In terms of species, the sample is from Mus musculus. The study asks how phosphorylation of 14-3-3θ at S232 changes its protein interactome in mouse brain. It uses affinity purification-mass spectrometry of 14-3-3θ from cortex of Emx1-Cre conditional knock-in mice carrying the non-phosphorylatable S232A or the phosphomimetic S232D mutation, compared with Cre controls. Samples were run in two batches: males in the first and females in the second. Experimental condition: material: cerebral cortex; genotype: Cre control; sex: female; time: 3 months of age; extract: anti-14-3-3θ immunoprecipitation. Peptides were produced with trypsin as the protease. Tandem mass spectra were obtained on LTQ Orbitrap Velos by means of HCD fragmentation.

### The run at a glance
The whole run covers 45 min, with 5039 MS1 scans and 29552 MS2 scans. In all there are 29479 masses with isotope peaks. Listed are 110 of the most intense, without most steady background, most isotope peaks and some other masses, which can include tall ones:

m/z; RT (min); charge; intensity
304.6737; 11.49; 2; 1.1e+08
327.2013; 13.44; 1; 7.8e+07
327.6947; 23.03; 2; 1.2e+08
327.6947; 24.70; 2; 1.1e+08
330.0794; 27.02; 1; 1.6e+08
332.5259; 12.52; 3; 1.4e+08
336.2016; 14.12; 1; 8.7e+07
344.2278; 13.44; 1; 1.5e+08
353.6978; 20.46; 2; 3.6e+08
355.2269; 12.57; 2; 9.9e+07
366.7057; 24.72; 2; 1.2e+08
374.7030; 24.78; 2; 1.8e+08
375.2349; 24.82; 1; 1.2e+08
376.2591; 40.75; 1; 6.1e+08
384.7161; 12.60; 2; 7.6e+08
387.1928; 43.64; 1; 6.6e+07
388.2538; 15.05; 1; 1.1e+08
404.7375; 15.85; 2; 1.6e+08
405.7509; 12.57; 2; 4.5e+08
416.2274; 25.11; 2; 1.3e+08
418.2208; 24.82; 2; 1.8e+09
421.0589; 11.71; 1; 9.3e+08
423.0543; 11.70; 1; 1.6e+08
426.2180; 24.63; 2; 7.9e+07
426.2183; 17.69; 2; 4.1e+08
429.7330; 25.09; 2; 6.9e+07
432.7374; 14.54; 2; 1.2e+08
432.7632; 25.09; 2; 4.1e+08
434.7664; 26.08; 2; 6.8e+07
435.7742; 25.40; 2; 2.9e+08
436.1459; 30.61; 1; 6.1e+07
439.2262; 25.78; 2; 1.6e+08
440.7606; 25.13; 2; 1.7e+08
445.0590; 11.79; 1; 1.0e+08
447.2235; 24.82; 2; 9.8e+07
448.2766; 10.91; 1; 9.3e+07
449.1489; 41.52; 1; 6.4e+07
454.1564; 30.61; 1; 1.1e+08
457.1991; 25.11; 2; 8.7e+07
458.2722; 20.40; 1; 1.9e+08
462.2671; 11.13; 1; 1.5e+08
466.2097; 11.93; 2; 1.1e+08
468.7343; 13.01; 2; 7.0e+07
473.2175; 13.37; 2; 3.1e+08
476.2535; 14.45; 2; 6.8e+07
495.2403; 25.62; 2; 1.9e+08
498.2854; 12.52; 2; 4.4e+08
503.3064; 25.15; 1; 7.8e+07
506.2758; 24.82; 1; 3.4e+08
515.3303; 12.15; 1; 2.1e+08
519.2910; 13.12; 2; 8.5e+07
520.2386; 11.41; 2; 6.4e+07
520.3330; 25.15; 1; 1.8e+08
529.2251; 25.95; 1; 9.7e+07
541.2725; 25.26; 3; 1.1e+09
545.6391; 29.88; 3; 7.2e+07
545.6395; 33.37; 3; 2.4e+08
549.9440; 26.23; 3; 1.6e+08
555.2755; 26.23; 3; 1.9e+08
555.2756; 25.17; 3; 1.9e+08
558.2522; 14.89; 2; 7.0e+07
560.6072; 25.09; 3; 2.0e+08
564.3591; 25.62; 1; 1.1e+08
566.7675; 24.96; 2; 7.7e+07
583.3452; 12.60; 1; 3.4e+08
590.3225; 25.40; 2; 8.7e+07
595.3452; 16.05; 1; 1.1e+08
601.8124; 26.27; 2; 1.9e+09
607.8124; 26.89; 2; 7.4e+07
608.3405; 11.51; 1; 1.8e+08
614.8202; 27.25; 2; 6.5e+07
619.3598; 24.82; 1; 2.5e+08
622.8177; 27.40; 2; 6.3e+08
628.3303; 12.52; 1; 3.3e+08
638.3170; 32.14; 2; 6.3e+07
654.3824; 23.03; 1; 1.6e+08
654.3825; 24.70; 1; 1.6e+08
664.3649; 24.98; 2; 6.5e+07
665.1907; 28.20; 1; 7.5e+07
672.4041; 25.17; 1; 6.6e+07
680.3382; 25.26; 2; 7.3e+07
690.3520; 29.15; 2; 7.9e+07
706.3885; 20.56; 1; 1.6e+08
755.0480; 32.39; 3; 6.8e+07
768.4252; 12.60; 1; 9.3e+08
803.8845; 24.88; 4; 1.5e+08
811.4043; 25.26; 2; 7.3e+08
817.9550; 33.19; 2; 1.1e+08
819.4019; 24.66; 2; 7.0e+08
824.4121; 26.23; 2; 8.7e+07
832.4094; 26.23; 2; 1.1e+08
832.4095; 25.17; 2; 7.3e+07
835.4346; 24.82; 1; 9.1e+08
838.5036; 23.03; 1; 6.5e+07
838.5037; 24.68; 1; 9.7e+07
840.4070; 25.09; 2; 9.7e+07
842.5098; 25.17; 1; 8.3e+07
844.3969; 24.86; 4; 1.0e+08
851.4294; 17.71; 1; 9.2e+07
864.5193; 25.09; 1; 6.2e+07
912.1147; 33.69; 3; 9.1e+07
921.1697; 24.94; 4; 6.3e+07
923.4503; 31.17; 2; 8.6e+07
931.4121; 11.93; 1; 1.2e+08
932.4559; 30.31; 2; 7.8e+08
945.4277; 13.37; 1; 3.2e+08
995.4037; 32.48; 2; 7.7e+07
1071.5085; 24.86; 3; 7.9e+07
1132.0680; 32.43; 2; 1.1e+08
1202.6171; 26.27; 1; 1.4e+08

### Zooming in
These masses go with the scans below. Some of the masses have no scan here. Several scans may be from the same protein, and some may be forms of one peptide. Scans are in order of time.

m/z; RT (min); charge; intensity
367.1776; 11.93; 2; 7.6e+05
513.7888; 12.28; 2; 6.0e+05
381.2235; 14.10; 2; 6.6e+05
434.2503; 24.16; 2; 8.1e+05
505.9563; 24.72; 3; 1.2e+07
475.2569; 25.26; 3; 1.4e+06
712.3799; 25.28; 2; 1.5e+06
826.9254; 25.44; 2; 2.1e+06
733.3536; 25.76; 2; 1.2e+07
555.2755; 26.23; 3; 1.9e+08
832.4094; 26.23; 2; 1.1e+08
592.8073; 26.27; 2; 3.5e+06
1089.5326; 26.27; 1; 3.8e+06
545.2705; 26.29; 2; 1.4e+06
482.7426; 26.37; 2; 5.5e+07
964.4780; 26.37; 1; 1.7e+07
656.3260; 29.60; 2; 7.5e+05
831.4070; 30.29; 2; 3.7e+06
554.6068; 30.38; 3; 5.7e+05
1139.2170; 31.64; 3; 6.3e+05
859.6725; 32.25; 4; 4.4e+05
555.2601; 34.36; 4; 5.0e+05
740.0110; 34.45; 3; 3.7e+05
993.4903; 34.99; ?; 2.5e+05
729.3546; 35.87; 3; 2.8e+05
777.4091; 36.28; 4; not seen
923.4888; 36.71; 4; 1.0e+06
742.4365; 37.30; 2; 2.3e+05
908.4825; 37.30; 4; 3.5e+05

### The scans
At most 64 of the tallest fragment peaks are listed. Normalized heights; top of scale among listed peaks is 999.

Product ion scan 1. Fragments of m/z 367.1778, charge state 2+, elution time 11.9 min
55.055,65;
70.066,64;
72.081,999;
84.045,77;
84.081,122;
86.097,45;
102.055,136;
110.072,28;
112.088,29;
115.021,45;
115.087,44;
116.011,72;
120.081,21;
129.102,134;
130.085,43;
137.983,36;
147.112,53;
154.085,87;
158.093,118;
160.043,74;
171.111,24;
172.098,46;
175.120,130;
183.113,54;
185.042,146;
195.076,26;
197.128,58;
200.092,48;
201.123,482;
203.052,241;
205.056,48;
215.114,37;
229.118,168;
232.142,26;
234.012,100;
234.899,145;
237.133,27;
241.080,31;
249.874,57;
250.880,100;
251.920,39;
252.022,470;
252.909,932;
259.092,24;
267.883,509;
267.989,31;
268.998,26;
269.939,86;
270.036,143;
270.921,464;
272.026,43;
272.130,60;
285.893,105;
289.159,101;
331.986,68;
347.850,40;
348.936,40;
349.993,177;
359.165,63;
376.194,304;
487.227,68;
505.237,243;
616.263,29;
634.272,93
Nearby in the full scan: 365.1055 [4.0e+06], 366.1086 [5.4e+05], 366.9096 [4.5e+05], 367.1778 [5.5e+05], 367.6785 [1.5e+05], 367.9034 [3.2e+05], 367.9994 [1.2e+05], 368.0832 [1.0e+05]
Fragment annotation: 175.12 [y1] | 232.14 [y2] | 289.16 [y3] | 376.19 [y4] | 505.24 [y5] | 634.27 [y6] | 229.12 [b2] | 158.09 [y1-NH3] | 215.11 [y2-NH3] | 272.13 [y3-NH3] | 359.17 [y4-NH3] | 487.23 [y5-H2O] | 616.26 [y6-H2O] | 201.12 [a2] | 72.08 [V immonium] | 84.05 [E-H2O immonium] | 102.06 [E immonium] | 112.09 [R-NH3 immonium]
What it could be:
  VEESGGR: 0.99

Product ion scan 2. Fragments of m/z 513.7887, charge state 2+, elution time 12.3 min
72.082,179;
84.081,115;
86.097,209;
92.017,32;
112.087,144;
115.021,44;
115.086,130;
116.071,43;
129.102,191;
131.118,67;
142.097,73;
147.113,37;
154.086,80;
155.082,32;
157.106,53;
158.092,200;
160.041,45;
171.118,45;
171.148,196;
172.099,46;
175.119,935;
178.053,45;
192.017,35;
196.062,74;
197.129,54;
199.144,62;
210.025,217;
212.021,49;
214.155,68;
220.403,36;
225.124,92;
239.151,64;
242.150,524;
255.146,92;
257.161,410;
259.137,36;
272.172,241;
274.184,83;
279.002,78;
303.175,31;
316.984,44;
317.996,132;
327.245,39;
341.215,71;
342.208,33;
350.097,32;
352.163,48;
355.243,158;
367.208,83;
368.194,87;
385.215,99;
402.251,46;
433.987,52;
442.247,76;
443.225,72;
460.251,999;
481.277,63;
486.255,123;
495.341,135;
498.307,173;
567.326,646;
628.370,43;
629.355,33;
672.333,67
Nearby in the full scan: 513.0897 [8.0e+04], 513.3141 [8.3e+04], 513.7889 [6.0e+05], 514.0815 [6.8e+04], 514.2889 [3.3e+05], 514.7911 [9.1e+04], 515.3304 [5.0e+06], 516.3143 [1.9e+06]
Fragment annotation: 175.12 [y1] | 460.25 [y4] | 672.33 [y6] | 199.14 [b2] | 355.24 [b3] | 567.33 [b5] | 157.11 [y1-H2O] | 158.09 [y1-NH3] | 259.14 [y2-NH3] | 442.25 [y4-H2O] | 443.23 [y4-NH3] | 367.21 [b7-H2O²⁺] | 171.15 [a2] | 327.25 [a3] | 72.08 [V immonium] | 112.09 [R-NH3 immonium]
What it could be:
  VVRPDPSTR: 0.90

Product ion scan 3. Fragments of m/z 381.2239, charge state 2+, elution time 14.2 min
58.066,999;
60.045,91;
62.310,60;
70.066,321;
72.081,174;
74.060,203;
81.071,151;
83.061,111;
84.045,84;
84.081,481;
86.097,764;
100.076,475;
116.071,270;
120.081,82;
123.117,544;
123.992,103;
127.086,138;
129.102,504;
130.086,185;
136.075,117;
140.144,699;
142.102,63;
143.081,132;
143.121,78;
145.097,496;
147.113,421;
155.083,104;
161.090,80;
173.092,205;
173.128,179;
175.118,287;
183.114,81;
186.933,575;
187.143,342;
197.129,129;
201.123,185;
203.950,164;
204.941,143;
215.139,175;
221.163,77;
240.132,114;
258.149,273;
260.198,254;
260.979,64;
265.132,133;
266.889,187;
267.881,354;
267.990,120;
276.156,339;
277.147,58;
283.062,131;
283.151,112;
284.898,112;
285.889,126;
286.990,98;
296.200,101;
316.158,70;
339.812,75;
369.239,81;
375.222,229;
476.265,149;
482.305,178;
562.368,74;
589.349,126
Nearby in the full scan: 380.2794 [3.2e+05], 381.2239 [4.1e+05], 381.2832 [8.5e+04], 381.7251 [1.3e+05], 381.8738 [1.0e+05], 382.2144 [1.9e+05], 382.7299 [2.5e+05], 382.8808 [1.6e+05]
Fragment annotation: no assignments
What it could be: unidentified

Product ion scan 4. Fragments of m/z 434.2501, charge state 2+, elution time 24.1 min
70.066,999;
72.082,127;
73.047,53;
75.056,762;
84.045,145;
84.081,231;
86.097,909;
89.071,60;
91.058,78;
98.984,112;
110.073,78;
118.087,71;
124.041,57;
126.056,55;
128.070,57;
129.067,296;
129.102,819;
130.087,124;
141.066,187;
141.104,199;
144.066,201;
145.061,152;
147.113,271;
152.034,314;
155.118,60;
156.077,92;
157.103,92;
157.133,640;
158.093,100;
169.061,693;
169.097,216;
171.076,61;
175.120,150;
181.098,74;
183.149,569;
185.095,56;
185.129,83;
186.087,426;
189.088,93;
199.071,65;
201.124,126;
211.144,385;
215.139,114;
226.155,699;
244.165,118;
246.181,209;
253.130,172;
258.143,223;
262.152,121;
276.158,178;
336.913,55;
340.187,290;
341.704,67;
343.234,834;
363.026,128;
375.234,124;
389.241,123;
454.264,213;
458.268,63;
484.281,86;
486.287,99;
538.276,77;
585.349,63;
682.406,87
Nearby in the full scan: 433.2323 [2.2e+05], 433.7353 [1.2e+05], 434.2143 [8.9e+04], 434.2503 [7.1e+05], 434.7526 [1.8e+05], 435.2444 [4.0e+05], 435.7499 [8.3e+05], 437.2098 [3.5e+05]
Fragment annotation: 147.11 [y1] | 244.17 [y2] | 343.23 [y3] | 458.27 [y4] | 226.16 [b2] | 129.10 [y1-H2O] | 130.09 [y1-NH3] | 70.07 [P immonium] | 72.08 [V immonium] | 84.08 [K-NH3 immonium]
What it could be:
  KPSPDVPK: 0.40

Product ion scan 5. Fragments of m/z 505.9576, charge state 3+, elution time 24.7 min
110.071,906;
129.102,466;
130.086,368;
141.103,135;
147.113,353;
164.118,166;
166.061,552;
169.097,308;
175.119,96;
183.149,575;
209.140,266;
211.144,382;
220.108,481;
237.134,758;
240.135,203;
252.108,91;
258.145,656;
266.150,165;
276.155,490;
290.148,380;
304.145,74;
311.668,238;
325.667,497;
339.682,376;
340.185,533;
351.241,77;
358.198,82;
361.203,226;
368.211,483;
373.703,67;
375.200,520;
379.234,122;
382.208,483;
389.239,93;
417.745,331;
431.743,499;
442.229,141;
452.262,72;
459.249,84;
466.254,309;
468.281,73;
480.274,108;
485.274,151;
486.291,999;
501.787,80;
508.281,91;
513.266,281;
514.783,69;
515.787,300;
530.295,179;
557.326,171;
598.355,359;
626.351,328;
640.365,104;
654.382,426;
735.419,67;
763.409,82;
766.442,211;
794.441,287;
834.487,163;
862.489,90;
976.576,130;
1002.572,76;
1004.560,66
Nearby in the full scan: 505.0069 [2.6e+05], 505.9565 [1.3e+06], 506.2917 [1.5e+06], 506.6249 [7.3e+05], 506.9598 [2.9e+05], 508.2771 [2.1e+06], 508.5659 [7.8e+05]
Fragment annotation: 147.11 [y1] | 276.16 [y2] | 486.29 [y4] | 466.25 [b9²⁺] | 515.79 [b10²⁺] | 129.10 [y1-H2O] | 130.09 [y1-NH3] | 258.15 [y2-H2O] | 468.28 [y4-H2O] | 654.38 [y6-H2O] | 340.19 [internal-LPE]
What it could be:
  SEVTKSLVSVLPEK: 0.35

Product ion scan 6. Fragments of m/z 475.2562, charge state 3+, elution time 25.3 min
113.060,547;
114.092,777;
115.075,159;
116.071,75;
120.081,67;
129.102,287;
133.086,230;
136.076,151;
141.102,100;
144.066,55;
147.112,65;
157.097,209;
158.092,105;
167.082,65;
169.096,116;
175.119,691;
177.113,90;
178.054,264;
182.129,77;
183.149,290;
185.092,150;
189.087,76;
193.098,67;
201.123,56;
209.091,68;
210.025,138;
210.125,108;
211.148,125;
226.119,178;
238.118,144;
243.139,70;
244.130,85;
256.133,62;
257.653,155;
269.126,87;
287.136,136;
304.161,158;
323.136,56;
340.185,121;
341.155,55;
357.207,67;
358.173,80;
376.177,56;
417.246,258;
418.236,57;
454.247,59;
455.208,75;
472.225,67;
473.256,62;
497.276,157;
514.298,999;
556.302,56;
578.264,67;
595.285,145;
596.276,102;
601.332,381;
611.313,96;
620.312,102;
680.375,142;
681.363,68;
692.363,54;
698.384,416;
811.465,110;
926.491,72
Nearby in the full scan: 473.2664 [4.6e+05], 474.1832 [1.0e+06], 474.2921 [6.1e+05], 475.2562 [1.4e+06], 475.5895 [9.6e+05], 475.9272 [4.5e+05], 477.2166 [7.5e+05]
Fragment annotation: 175.12 [y1] | 304.16 [y2] | 417.25 [y3] | 514.30 [y4] | 257.65 [y4²⁺] | 601.33 [y5] | 698.38 [y6] | 811.47 [y7] | 926.49 [y8] | 256.13 [b2] | 158.09 [y1-NH3] | 287.14 [y2-NH3] | 497.28 [y4-NH3] | 680.38 [y6-H2O] | 681.36 [y6-NH3] | 238.12 [b2-H2O] | 595.29 [b5-H2O] | 114.09 [a1] | 157.10 [internal-PS-CO] | 167.08 [internal-PS-H2O] | 185.09 [internal-PS] | 244.13 [internal-KD] | 340.19 [internal-PIE] | 358.17 [internal-NKD]
What it could be:
  [Acetyl]-VNNKDLPSPIER: 0.90

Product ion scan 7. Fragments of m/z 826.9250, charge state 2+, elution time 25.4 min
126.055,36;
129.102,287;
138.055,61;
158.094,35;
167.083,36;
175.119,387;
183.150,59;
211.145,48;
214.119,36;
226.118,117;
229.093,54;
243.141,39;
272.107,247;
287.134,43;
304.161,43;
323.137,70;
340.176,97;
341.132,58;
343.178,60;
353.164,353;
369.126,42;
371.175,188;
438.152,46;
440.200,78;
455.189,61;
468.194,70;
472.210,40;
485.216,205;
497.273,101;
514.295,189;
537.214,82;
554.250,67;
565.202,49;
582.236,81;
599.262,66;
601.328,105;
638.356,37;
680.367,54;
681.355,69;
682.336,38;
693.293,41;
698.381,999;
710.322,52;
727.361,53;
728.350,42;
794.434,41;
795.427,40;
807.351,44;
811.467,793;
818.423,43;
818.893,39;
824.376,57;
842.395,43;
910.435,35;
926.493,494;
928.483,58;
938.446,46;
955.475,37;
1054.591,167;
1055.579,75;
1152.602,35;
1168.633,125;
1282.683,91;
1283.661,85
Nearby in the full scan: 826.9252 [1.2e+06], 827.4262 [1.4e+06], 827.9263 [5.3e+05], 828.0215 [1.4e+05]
Compared with scan 6, this peptide measures about 229.09 Da heavier. Shared peaks include that scan's y1, y2, y4, y5, y6, y7 and y8. Moved by the same mass: that scan's b2 to 485.22 (b4 here).
Fragment annotation: 175.12 [y1] | 304.16 [y2] | 514.30 [y4] | 601.33 [y5] | 698.38 [y6] | 811.47 [y7] | 926.49 [y8] | 1054.59 [y9] | 1168.63 [y10] | 1282.68 [y11] | 272.11 [b2] | 371.18 [b3] | 485.22 [b4] | 599.26 [b5] | 727.36 [b6] | 955.48 [b8] | 158.09 [y1-NH3] | 287.13 [y2-NH3] | 497.27 [y4-NH3] | 680.37 [y6-H2O] | 681.36 [y6-NH3] | 794.43 [y7-NH3] | 353.16 [b3-H2O] | 468.19 [b4-NH3] | 582.24 [b5-NH3] | 710.32 [b6-NH3] | 824.38 [b7-H2O] | 938.45 [b8-NH3] | 343.18 [a3] | 183.15 [internal-LP-CO] | 211.15 [internal-LP] | 214.12 [internal-VN] | 229.09 [internal-NN]
What it could be:
  C[Pyro-carbamidomethyl]KVNNKDLPSPIER: 0.75

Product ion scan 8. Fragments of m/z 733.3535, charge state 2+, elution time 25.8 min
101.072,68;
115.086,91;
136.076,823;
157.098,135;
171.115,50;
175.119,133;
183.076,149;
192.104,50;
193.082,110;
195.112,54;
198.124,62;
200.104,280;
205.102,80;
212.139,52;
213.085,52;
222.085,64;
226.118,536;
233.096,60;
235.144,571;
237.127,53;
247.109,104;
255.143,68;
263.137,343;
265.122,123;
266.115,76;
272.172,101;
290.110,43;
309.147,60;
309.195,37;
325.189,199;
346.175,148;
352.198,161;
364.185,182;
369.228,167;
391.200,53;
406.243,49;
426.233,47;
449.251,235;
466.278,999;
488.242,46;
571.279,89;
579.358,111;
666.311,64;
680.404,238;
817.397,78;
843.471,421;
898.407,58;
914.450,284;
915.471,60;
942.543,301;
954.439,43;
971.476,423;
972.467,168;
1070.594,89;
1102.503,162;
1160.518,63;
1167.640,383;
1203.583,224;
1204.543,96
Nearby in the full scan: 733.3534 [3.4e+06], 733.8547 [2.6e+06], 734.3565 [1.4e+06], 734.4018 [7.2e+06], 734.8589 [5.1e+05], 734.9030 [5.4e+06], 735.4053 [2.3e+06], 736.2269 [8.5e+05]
Fragment annotation: 193.08 [y2] | 817.40 [y7] | 914.45 [y8] | 971.48 [y9] | 1102.50 [y10] | 1203.58 [y11] | 263.14 [b2] | 364.19 [b3] | 1160.52 [b10] | 954.44 [y9-NH3] | 346.18 [b3-H2O] | 235.14 [a2] | 136.08 [Y immonium]
What it could be:
  VYTMGPPREELSS: 0.99

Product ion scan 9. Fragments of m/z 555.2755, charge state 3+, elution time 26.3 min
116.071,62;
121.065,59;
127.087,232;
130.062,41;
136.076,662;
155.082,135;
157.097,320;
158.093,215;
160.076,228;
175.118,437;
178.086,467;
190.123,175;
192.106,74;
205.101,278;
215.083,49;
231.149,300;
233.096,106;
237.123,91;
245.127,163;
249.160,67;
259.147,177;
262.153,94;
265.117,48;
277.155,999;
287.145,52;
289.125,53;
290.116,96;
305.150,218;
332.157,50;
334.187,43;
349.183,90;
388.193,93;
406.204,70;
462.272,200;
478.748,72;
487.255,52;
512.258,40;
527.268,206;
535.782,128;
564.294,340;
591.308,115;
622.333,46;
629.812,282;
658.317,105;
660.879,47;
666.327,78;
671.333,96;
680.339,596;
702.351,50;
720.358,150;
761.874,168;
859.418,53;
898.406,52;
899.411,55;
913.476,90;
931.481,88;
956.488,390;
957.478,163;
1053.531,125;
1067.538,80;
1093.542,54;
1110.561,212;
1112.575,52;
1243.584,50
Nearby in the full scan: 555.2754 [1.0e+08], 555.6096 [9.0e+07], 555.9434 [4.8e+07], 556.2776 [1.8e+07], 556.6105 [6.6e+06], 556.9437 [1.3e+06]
Fragment annotation: 175.12 [y1] | 262.15 [y2] | 349.18 [y3] | 462.27 [y4] | 591.31 [y5] | 720.36 [y6] | 487.26 [y8²⁺] | 535.78 [y9²⁺] | 564.29 [y10²⁺] | 629.81 [y11²⁺] | 680.34 [y12²⁺] | 761.87 [y13²⁺] | 305.15 [b2] | 406.20 [b3] | 658.32 [b11²⁺] | 158.09 [y1-NH3] | 245.13 [y2-NH3] | 332.16 [y3-NH3] | 702.35 [y6-H2O] | 859.42 [y7-NH3] | 956.49 [y8-NH3] | 478.75 [y8-NH3²⁺] | 1053.53 [y9-NH3] | 527.27 [y9-NH3²⁺] | 1110.56 [y10-NH3] | 671.33 [y12-H2O²⁺] | 287.15 [b2-H2O] | 388.19 [b3-H2O] | 277.16 [a2] | 127.09 [internal-GP-CO] | 155.08 [internal-GP] | 205.10 [internal-TM-CO] | 215.08 [internal-TM-H2O] | 233.10 [internal-TM] | 237.12 [internal-YT-CO] | 265.12 [internal-YT] | 290.12 [internal-TMG] | 136.08 [Y immonium]
What it could be:
  [Acetyl]-VYTMGPPREELSSR: 0.90

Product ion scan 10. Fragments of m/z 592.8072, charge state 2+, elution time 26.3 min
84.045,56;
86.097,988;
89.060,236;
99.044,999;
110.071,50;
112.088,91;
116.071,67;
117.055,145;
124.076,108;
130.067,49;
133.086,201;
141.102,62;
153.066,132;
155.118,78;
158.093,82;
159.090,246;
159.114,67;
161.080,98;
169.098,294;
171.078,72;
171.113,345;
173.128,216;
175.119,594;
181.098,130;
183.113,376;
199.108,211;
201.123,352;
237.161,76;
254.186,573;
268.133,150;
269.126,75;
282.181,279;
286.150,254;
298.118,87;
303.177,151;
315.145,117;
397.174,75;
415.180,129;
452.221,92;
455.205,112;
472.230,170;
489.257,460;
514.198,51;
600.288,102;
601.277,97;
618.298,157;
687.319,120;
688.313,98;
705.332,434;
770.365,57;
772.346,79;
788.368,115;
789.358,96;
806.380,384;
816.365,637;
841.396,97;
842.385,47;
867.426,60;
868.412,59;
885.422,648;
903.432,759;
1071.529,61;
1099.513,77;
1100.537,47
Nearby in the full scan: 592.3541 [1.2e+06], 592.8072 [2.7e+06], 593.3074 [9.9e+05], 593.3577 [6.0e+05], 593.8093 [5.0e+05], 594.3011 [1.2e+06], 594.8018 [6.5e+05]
Fragment annotation: 175.12 [y1] | 303.18 [y2] | 489.26 [y3] | 618.30 [y4] | 705.33 [y5] | 806.38 [y6] | 903.43 [y7] | 452.22 [y7²⁺] | 1071.53 [y9] | 183.11 [b2] | 282.18 [b3] | 158.09 [y1-NH3] | 286.15 [y2-NH3] | 472.23 [y3-NH3] | 600.29 [y4-H2O] | 601.28 [y4-NH3] | 687.32 [y5-H2O] | 788.37 [y6-H2O] | 789.36 [y6-NH3] | 885.42 [y7-H2O] | 155.12 [a2] | 254.19 [a3] | 141.10 [internal-S[Dehydrated]V-CO] | 169.10 [internal-S[Dehydrated]V] | 171.11 [internal-PT-CO] | 181.10 [internal-PT-H2O] | 199.11 [internal-PT] | 315.15 [internal-WQ] | 415.18 [internal-PTSE] | 84.05 [E-H2O immonium] | 86.10 [L/I immonium] | 112.09 [R-NH3 immonium] | 159.09 [W immonium]
What it could be:
  LS[Dehydrated]VPTSEWQR: 0.45
  LSVPT[Dehydrated]SEWQR: 0.10
The site of the modification is ambiguous.

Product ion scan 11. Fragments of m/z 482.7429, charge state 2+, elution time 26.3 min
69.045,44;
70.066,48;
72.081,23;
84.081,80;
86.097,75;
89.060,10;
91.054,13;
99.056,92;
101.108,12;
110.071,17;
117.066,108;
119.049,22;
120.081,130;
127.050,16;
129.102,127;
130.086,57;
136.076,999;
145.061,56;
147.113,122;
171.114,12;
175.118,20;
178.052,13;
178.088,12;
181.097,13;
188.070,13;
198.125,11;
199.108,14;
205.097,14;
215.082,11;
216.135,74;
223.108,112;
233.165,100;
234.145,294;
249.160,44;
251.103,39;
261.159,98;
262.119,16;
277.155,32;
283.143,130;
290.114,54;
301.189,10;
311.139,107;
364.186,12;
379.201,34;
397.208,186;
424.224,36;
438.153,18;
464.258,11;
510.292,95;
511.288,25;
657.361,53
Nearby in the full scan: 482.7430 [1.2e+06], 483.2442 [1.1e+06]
Fragment annotation: 147.11 [y1] | 234.15 [y2] | 397.21 [y3] | 510.29 [y4] | 657.36 [y5] | 145.06 [b2] | 129.10 [y1-H2O] | 130.09 [y1-NH3] | 216.14 [y2-H2O] | 379.20 [y3-H2O] | 127.05 [b2-H2O] | 290.11 [b3-H2O] | 117.07 [a2] | 223.11 [internal-SY-CO] | 233.17 [internal-FI-CO] | 249.16 [internal-IY-CO] | 251.10 [internal-SY] | 261.16 [internal-FI] | 277.16 [internal-IY] | 283.14 [internal-YF-CO] | 311.14 [internal-YF] | 364.19 [internal-IYS] | 424.22 [internal-YFI] | 84.08 [K-NH3 immonium] | 86.10 [L/I immonium] | 101.11 [K immonium] | 120.08 [F immonium] | 136.08 [Y immonium]
What it could be:
  GSYFIYSK: 0.95

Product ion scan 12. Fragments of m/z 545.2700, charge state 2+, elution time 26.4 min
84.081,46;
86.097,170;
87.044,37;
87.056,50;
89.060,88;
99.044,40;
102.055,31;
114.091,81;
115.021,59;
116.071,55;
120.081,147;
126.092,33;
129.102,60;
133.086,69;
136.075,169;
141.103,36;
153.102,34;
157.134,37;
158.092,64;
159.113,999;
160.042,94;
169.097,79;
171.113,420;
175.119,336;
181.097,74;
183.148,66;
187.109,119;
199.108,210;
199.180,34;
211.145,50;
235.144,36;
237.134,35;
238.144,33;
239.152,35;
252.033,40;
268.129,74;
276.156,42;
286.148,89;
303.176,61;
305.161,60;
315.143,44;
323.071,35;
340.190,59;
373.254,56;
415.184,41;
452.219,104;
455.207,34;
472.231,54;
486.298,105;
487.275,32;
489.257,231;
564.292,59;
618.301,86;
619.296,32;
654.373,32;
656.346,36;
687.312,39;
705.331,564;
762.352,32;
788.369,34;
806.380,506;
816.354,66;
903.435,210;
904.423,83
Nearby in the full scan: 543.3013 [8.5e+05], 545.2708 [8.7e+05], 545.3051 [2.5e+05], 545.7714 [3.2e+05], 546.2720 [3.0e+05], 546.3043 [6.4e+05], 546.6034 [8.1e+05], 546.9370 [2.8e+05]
Fragment annotation: 175.12 [y1] | 303.18 [y2] | 489.26 [y3] | 618.30 [y4] | 705.33 [y5] | 806.38 [y6] | 903.44 [y7] | 452.22 [y7²⁺] | 187.11 [b2] | 158.09 [y1-NH3] | 286.15 [y2-NH3] | 472.23 [y3-NH3] | 788.37 [y6-H2O] | 169.10 [b2-H2O] | 159.11 [a2] | 171.11 [internal-PT-CO] | 181.10 [internal-PT-H2O] | 199.11 [internal-PT] | 315.14 [internal-WQ] | 415.18 [internal-PTSE] | 102.06 [E immonium]
What it could be:
  SVPTSEWQR: 0.99

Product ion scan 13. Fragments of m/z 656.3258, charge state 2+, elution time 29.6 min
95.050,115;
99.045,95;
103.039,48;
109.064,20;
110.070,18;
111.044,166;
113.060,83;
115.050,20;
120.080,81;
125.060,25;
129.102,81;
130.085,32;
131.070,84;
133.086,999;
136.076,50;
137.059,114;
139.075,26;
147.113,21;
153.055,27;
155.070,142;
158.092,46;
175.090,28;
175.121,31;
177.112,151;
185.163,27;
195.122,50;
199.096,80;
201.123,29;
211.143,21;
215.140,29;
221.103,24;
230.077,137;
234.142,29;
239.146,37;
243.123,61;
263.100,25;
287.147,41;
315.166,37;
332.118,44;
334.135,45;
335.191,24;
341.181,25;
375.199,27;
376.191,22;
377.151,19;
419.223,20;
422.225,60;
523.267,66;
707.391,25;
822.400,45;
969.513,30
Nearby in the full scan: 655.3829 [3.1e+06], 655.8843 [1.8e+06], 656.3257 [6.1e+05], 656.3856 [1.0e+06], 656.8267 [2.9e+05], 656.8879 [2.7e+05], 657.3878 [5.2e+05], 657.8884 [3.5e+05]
Fragment annotation: 147.11 [y1] | 234.14 [y2] | 335.19 [y3] | 422.23 [y4] | 523.27 [y5] | 707.39 [y7] | 115.05 [b2] | 230.08 [b3] | 129.10 [y1-H2O] | 130.09 [y1-NH3] | 120.08 [F immonium]
What it could be:
  GGDLFDAITSTSK: 0.85

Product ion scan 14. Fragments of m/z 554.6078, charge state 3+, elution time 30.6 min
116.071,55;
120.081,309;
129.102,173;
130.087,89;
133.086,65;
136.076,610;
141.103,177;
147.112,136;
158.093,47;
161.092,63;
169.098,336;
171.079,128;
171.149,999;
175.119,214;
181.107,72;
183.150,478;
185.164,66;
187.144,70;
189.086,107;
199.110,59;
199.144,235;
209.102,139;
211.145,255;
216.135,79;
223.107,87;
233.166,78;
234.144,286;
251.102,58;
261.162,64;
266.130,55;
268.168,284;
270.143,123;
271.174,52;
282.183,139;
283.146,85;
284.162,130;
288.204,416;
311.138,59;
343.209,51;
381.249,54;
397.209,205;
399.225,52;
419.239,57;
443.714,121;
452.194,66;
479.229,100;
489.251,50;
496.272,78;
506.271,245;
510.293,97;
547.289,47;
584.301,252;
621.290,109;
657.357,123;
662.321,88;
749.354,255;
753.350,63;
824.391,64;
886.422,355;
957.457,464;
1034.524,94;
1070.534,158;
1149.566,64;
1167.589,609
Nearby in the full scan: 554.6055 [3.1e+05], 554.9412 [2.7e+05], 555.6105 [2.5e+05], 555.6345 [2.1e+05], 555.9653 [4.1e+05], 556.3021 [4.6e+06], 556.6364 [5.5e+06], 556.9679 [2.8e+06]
Against scan 11, this peptide measures about 697.33 Da heavier. Shared peaks include that scan's y1, y2, y3, y4 and y5.
Fragment annotation: 147.11 [y1] | 234.14 [y2] | 397.21 [y3] | 199.11 [y3²⁺] | 510.29 [y4] | 657.36 [y5] | 169.10 [b2] | 268.17 [b3] | 381.25 [b4] | 496.27 [b5] | 129.10 [y1-H2O] | 130.09 [y1-NH3] | 216.14 [y2-H2O] | 824.39 [b9-H2O] | 141.10 [a2] | 120.08 [F immonium] | 136.08 [Y immonium]
What it could be:
  APVLDSDGSYFIYSK: 0.99

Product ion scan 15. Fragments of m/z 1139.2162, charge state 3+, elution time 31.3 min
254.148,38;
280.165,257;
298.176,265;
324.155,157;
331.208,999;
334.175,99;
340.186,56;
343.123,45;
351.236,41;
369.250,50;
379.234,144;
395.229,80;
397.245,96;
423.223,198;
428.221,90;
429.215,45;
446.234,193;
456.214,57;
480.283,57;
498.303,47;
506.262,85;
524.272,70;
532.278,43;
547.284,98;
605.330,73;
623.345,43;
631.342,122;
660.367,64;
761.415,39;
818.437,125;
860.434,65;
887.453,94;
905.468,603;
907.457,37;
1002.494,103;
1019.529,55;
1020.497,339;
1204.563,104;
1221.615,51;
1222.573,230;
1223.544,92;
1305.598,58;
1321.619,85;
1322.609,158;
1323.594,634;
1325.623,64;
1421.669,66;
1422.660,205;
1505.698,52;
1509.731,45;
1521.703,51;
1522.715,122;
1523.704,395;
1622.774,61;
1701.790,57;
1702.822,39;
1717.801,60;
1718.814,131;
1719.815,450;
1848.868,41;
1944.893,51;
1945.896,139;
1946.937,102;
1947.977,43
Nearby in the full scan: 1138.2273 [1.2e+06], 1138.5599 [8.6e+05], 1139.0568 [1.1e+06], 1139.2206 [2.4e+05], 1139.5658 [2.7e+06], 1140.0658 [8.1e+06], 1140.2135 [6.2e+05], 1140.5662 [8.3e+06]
Fragment annotation: no assignments
What it could be: none found

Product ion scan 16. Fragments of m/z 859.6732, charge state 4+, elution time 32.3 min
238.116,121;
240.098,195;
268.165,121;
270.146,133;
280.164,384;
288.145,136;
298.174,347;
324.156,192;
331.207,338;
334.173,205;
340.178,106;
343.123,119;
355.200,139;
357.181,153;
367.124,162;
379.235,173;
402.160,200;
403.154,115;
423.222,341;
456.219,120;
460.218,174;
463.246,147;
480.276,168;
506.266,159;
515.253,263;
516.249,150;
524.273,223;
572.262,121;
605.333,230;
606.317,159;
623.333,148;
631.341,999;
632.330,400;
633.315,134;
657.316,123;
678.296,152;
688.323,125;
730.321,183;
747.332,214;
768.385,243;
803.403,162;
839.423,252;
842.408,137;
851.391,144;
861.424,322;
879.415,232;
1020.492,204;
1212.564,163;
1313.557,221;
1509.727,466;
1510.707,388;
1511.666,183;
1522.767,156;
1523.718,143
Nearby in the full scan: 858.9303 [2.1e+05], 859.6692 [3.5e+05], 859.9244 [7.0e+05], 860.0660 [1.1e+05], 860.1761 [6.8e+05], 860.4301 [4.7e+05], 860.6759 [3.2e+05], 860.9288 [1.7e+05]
Fragment annotation: 463.25 [y4] | 631.34 [y6] | 768.39 [y7] | 839.42 [y8] | 1212.56 [y11] | 657.32 [y12²⁺] | 1509.73 [y14] | 402.16 [b4] | 515.25 [b5] | 678.30 [b6] | 240.10 [b2-H2O] | 747.33 [b7-H2O] | 280.16 [internal-PVT-H2O] | 298.17 [internal-PVT] | 334.17 [internal-GLY]
What it could be:
  [Acetyl]-QSSGLYSLSSVVSVTSSSQPVTC[Carbamidomethyl]NVAHPATNTK: 0.30

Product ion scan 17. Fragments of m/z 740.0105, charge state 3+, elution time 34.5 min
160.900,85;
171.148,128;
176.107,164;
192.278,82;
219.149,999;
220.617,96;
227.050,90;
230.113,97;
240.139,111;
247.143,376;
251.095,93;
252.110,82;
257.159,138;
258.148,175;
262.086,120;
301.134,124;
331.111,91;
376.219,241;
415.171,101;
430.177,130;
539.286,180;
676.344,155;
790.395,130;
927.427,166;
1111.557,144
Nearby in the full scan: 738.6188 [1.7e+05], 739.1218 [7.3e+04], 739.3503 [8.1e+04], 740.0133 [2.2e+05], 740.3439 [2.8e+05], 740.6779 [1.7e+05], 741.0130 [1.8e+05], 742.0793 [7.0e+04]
Fragment annotation: 376.22 [y3] | 539.29 [y4] | 676.34 [y5] | 790.40 [y6] | 927.43 [y7] | 1111.56 [y9] | 247.14 [b2] | 257.16 [y2-H2O] | 258.15 [y2-NH3] | 219.15 [a2] | 230.11 [internal-TQ] | 252.11 [internal-HN] | 262.09 [internal-TC[Carbamidomethyl]] | 415.17 [internal-NHY]
What it could be:
  VFTC[Carbamidomethyl]SVM[Oxidation]HEALHNHYTQK: 0.90

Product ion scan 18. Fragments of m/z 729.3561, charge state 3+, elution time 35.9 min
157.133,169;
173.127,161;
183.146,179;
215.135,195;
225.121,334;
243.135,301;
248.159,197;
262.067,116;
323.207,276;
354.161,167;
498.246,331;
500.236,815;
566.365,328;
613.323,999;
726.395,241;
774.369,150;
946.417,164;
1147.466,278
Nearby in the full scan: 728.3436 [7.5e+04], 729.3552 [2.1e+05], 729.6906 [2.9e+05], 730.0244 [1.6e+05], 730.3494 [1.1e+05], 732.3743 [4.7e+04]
Fragment annotation: 248.16 [y2] | 498.25 [y4] | 774.37 [y6] | 946.42 [y8] | 243.14 [b2] | 500.24 [b4] | 613.32 [b5] | 726.40 [b6] | 225.12 [b2-H2O] | 354.16 [b3-H2O] | 215.14 [a2]
What it could be:
  [Acetyl]-VTEQLIEAISNGDFESYTK: 0.40

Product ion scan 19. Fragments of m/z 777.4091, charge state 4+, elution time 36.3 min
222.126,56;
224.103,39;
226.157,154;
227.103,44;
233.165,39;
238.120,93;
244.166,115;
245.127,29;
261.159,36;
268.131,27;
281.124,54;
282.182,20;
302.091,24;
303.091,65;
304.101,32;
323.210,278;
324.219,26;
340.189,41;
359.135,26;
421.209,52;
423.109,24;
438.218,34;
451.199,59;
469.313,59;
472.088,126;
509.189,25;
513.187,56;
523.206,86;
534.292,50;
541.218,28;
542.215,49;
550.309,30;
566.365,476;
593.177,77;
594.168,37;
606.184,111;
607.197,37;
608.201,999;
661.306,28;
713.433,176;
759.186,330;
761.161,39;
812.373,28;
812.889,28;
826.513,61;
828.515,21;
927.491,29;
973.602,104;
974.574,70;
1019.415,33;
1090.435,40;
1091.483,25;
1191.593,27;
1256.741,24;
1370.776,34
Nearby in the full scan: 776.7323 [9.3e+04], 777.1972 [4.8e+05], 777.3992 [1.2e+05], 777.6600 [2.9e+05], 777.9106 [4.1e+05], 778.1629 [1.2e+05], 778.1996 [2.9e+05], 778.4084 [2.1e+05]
Fragment annotation: 244.17 [y2] | 469.31 [y4] | 566.37 [y5] | 713.43 [y6] | 826.51 [y7] | 973.60 [y8] | 1256.74 [y11] | 1370.78 [y13] | 812.37 [b15²⁺] | 238.12 [b3-H2O] | 323.21 [internal-PPK] | 340.19 [internal-PEL] | 359.14 [internal-PTC[Carbamidomethyl]] | 421.21 [internal-PPPE] | 534.29 [internal-PPPEL]
What it could be:
  APSTC[Carbamidomethyl]SKPTC[Carbamidomethyl]PPPELLGGPSVFIFPPKPK: 0.90

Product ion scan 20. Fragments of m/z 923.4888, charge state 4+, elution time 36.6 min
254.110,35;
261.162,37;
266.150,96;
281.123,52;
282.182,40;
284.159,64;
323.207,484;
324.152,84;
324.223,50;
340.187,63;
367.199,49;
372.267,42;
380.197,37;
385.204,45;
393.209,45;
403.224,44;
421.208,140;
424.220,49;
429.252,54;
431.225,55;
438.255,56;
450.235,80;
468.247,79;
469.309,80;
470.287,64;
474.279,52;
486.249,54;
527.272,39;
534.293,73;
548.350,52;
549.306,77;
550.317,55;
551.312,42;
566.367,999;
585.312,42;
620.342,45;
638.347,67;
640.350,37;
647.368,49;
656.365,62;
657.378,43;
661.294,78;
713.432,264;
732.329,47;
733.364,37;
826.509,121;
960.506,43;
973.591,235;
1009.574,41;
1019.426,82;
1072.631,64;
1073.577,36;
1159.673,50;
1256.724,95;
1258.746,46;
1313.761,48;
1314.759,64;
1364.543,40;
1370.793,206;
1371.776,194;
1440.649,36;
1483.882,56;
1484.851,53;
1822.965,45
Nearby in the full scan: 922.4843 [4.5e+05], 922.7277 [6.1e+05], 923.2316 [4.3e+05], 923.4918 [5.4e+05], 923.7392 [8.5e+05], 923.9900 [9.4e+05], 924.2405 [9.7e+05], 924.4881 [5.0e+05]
Fragment annotation: 372.27 [y3] | 469.31 [y4] | 566.37 [y5] | 713.43 [y6] | 826.51 [y7] | 973.59 [y8] | 1159.67 [y10] | 1256.72 [y11] | 1313.76 [y12] | 657.38 [y12²⁺] | 1370.79 [y13] | 1483.88 [y14] | 385.20 [b3] | 486.25 [b4] | 656.37 [b6] | 367.20 [b3-H2O] | 468.25 [b4-H2O] | 284.16 [b5-H2O²⁺] | 638.35 [b6-H2O] | 323.21 [internal-PPK] | 324.15 [internal-PPE] | 340.19 [internal-PEL] | 421.21 [internal-PPPE] | 431.23 [internal-PSVF] | 534.29 [internal-PPPEL] | 661.29 [internal-PSTC[Carbamidomethyl]SK] | 1314.76 [y12 M+1]
What it could be:
  [Acetyl]-VDKTVAPSTC[Carbamidomethyl]SKPTC[Carbamidomethyl]PPPELLGGPSVFIFPPKPK: 0.35

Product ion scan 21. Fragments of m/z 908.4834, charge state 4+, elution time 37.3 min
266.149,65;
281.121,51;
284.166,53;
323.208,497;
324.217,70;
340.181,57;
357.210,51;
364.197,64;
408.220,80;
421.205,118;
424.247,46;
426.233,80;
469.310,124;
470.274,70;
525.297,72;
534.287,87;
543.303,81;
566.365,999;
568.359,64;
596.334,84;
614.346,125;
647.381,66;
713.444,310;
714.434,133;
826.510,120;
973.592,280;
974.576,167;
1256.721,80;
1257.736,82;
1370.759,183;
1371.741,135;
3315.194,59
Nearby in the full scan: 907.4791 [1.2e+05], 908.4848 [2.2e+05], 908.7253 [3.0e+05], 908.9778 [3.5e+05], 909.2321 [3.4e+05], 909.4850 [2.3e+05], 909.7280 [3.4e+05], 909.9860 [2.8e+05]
Fragment annotation: no assignments
What it could be: no confident match

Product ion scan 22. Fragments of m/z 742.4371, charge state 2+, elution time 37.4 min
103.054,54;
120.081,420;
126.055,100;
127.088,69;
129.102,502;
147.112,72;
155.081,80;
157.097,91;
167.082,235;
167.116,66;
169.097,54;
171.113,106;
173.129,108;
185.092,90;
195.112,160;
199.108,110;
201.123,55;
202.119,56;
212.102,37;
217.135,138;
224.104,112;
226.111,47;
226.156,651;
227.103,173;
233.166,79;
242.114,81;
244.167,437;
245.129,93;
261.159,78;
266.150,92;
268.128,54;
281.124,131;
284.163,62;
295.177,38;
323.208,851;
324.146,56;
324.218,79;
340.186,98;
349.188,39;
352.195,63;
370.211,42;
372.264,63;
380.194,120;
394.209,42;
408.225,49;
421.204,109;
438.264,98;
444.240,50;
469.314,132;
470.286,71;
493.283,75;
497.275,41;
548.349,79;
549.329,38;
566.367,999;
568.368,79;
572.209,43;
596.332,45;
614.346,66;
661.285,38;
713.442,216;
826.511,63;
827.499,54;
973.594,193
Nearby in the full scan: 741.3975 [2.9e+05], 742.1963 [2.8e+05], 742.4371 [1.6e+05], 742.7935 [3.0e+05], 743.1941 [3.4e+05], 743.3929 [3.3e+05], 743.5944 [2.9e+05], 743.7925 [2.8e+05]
Fragment annotation: 147.11 [y1] | 244.17 [y2] | 372.26 [y3] | 469.31 [y4] | 566.37 [y5] | 713.44 [y6] | 826.51 [y7] | 973.59 [y8] | 171.11 [b2] | 129.10 [y1-H2O] | 226.16 [y2-H2O] | 549.33 [y5-NH3] | 394.21 [b5-H2O] | 493.28 [b6-H2O] | 212.10 [internal-GGP] | 224.10 [internal-GPS-H2O] | 242.11 [internal-GPS] | 266.15 [internal-PSV-H2O] | 284.16 [internal-PSV] | 323.21 [internal-PPK] | 120.08 [F immonium]
What it could be:
  LGGPSVFLFPPKPK: 0.50
  LGGPSVFIFPPKPK: 0.50
I/L variants: identical fragment masses.

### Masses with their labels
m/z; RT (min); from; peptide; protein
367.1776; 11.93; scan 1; VEESGGR; -
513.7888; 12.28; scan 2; VVRPDPSTR; Arhgap23
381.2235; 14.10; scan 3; unknown; -
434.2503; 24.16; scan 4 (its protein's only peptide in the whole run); KPSPDVPK (only a guess); Spata31d1d, if the peptide is right (rests on one peptide)
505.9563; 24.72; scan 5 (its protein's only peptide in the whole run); SEVTKSLVSVLPEK (only a guess); Pclo, if the peptide is right (rests on one peptide)
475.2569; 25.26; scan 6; [Acetyl]-VNNKDLPSPIER; Ighg2b
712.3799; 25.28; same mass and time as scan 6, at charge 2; [Acetyl]-VNNKDLPSPIER; Ighg2b
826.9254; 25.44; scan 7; C[Pyro-carbamidomethyl]KVNNKDLPSPIER (uncertain); Ighg2b, if the peptide is right
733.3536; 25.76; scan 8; VYTMGPPREELSS; -
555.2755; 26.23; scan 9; [Acetyl]-VYTMGPPREELSSR; -
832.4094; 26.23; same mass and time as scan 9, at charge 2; [Acetyl]-VYTMGPPREELSSR; -
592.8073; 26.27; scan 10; LS[Dehydrated]VPTSEWQR (only a guess); -
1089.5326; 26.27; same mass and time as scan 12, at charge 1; SVPTSEWQR; -
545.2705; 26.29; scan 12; SVPTSEWQR; -
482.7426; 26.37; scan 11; GSYFIYSK; Ighg2b
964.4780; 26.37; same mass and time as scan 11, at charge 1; GSYFIYSK; Ighg2b
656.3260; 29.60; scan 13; GGDLFDAITSTSK; Dclk1
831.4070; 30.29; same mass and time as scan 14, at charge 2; APVLDSDGSYFIYSK; Ighg2b
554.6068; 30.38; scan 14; APVLDSDGSYFIYSK; Ighg2b
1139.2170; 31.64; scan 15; unknown; -
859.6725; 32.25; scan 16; [Acetyl]-QSSGLYSLSSVVSVTSSSQPVTC[Carbamidomethyl]NVAHPATNTK (only a guess); -
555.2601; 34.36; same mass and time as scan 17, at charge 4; VFTC[Carbamidomethyl]SVM[Oxidation]HEALHNHYTQK; -
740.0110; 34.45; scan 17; VFTC[Carbamidomethyl]SVM[Oxidation]HEALHNHYTQK; -
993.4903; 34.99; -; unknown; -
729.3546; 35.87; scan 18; [Acetyl]-VTEQLIEAISNGDFESYTK (only a guess); Camk2a, if the peptide is right
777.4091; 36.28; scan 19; APSTC[Carbamidomethyl]SKPTC[Carbamidomethyl]PPPELLGGPSVFIFPPKPK; -
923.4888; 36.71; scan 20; [Acetyl]-VDKTVAPSTC[Carbamidomethyl]SKPTC[Carbamidomethyl]PPPELLGGPSVFIFPPKPK (only a guess); -
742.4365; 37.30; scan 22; LGGPSVFLFPPKPK (I or L uncertain); -
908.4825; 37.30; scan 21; unknown; -

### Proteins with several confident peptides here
- Scans 6, 11 and 14: 3 peptides of Immunoglobulin heavy constant gamma 2B (Ighg2b, P01867). These scans cover residues 211-222 and 283-297 of its 404 residues. Scan 7 may belong here too.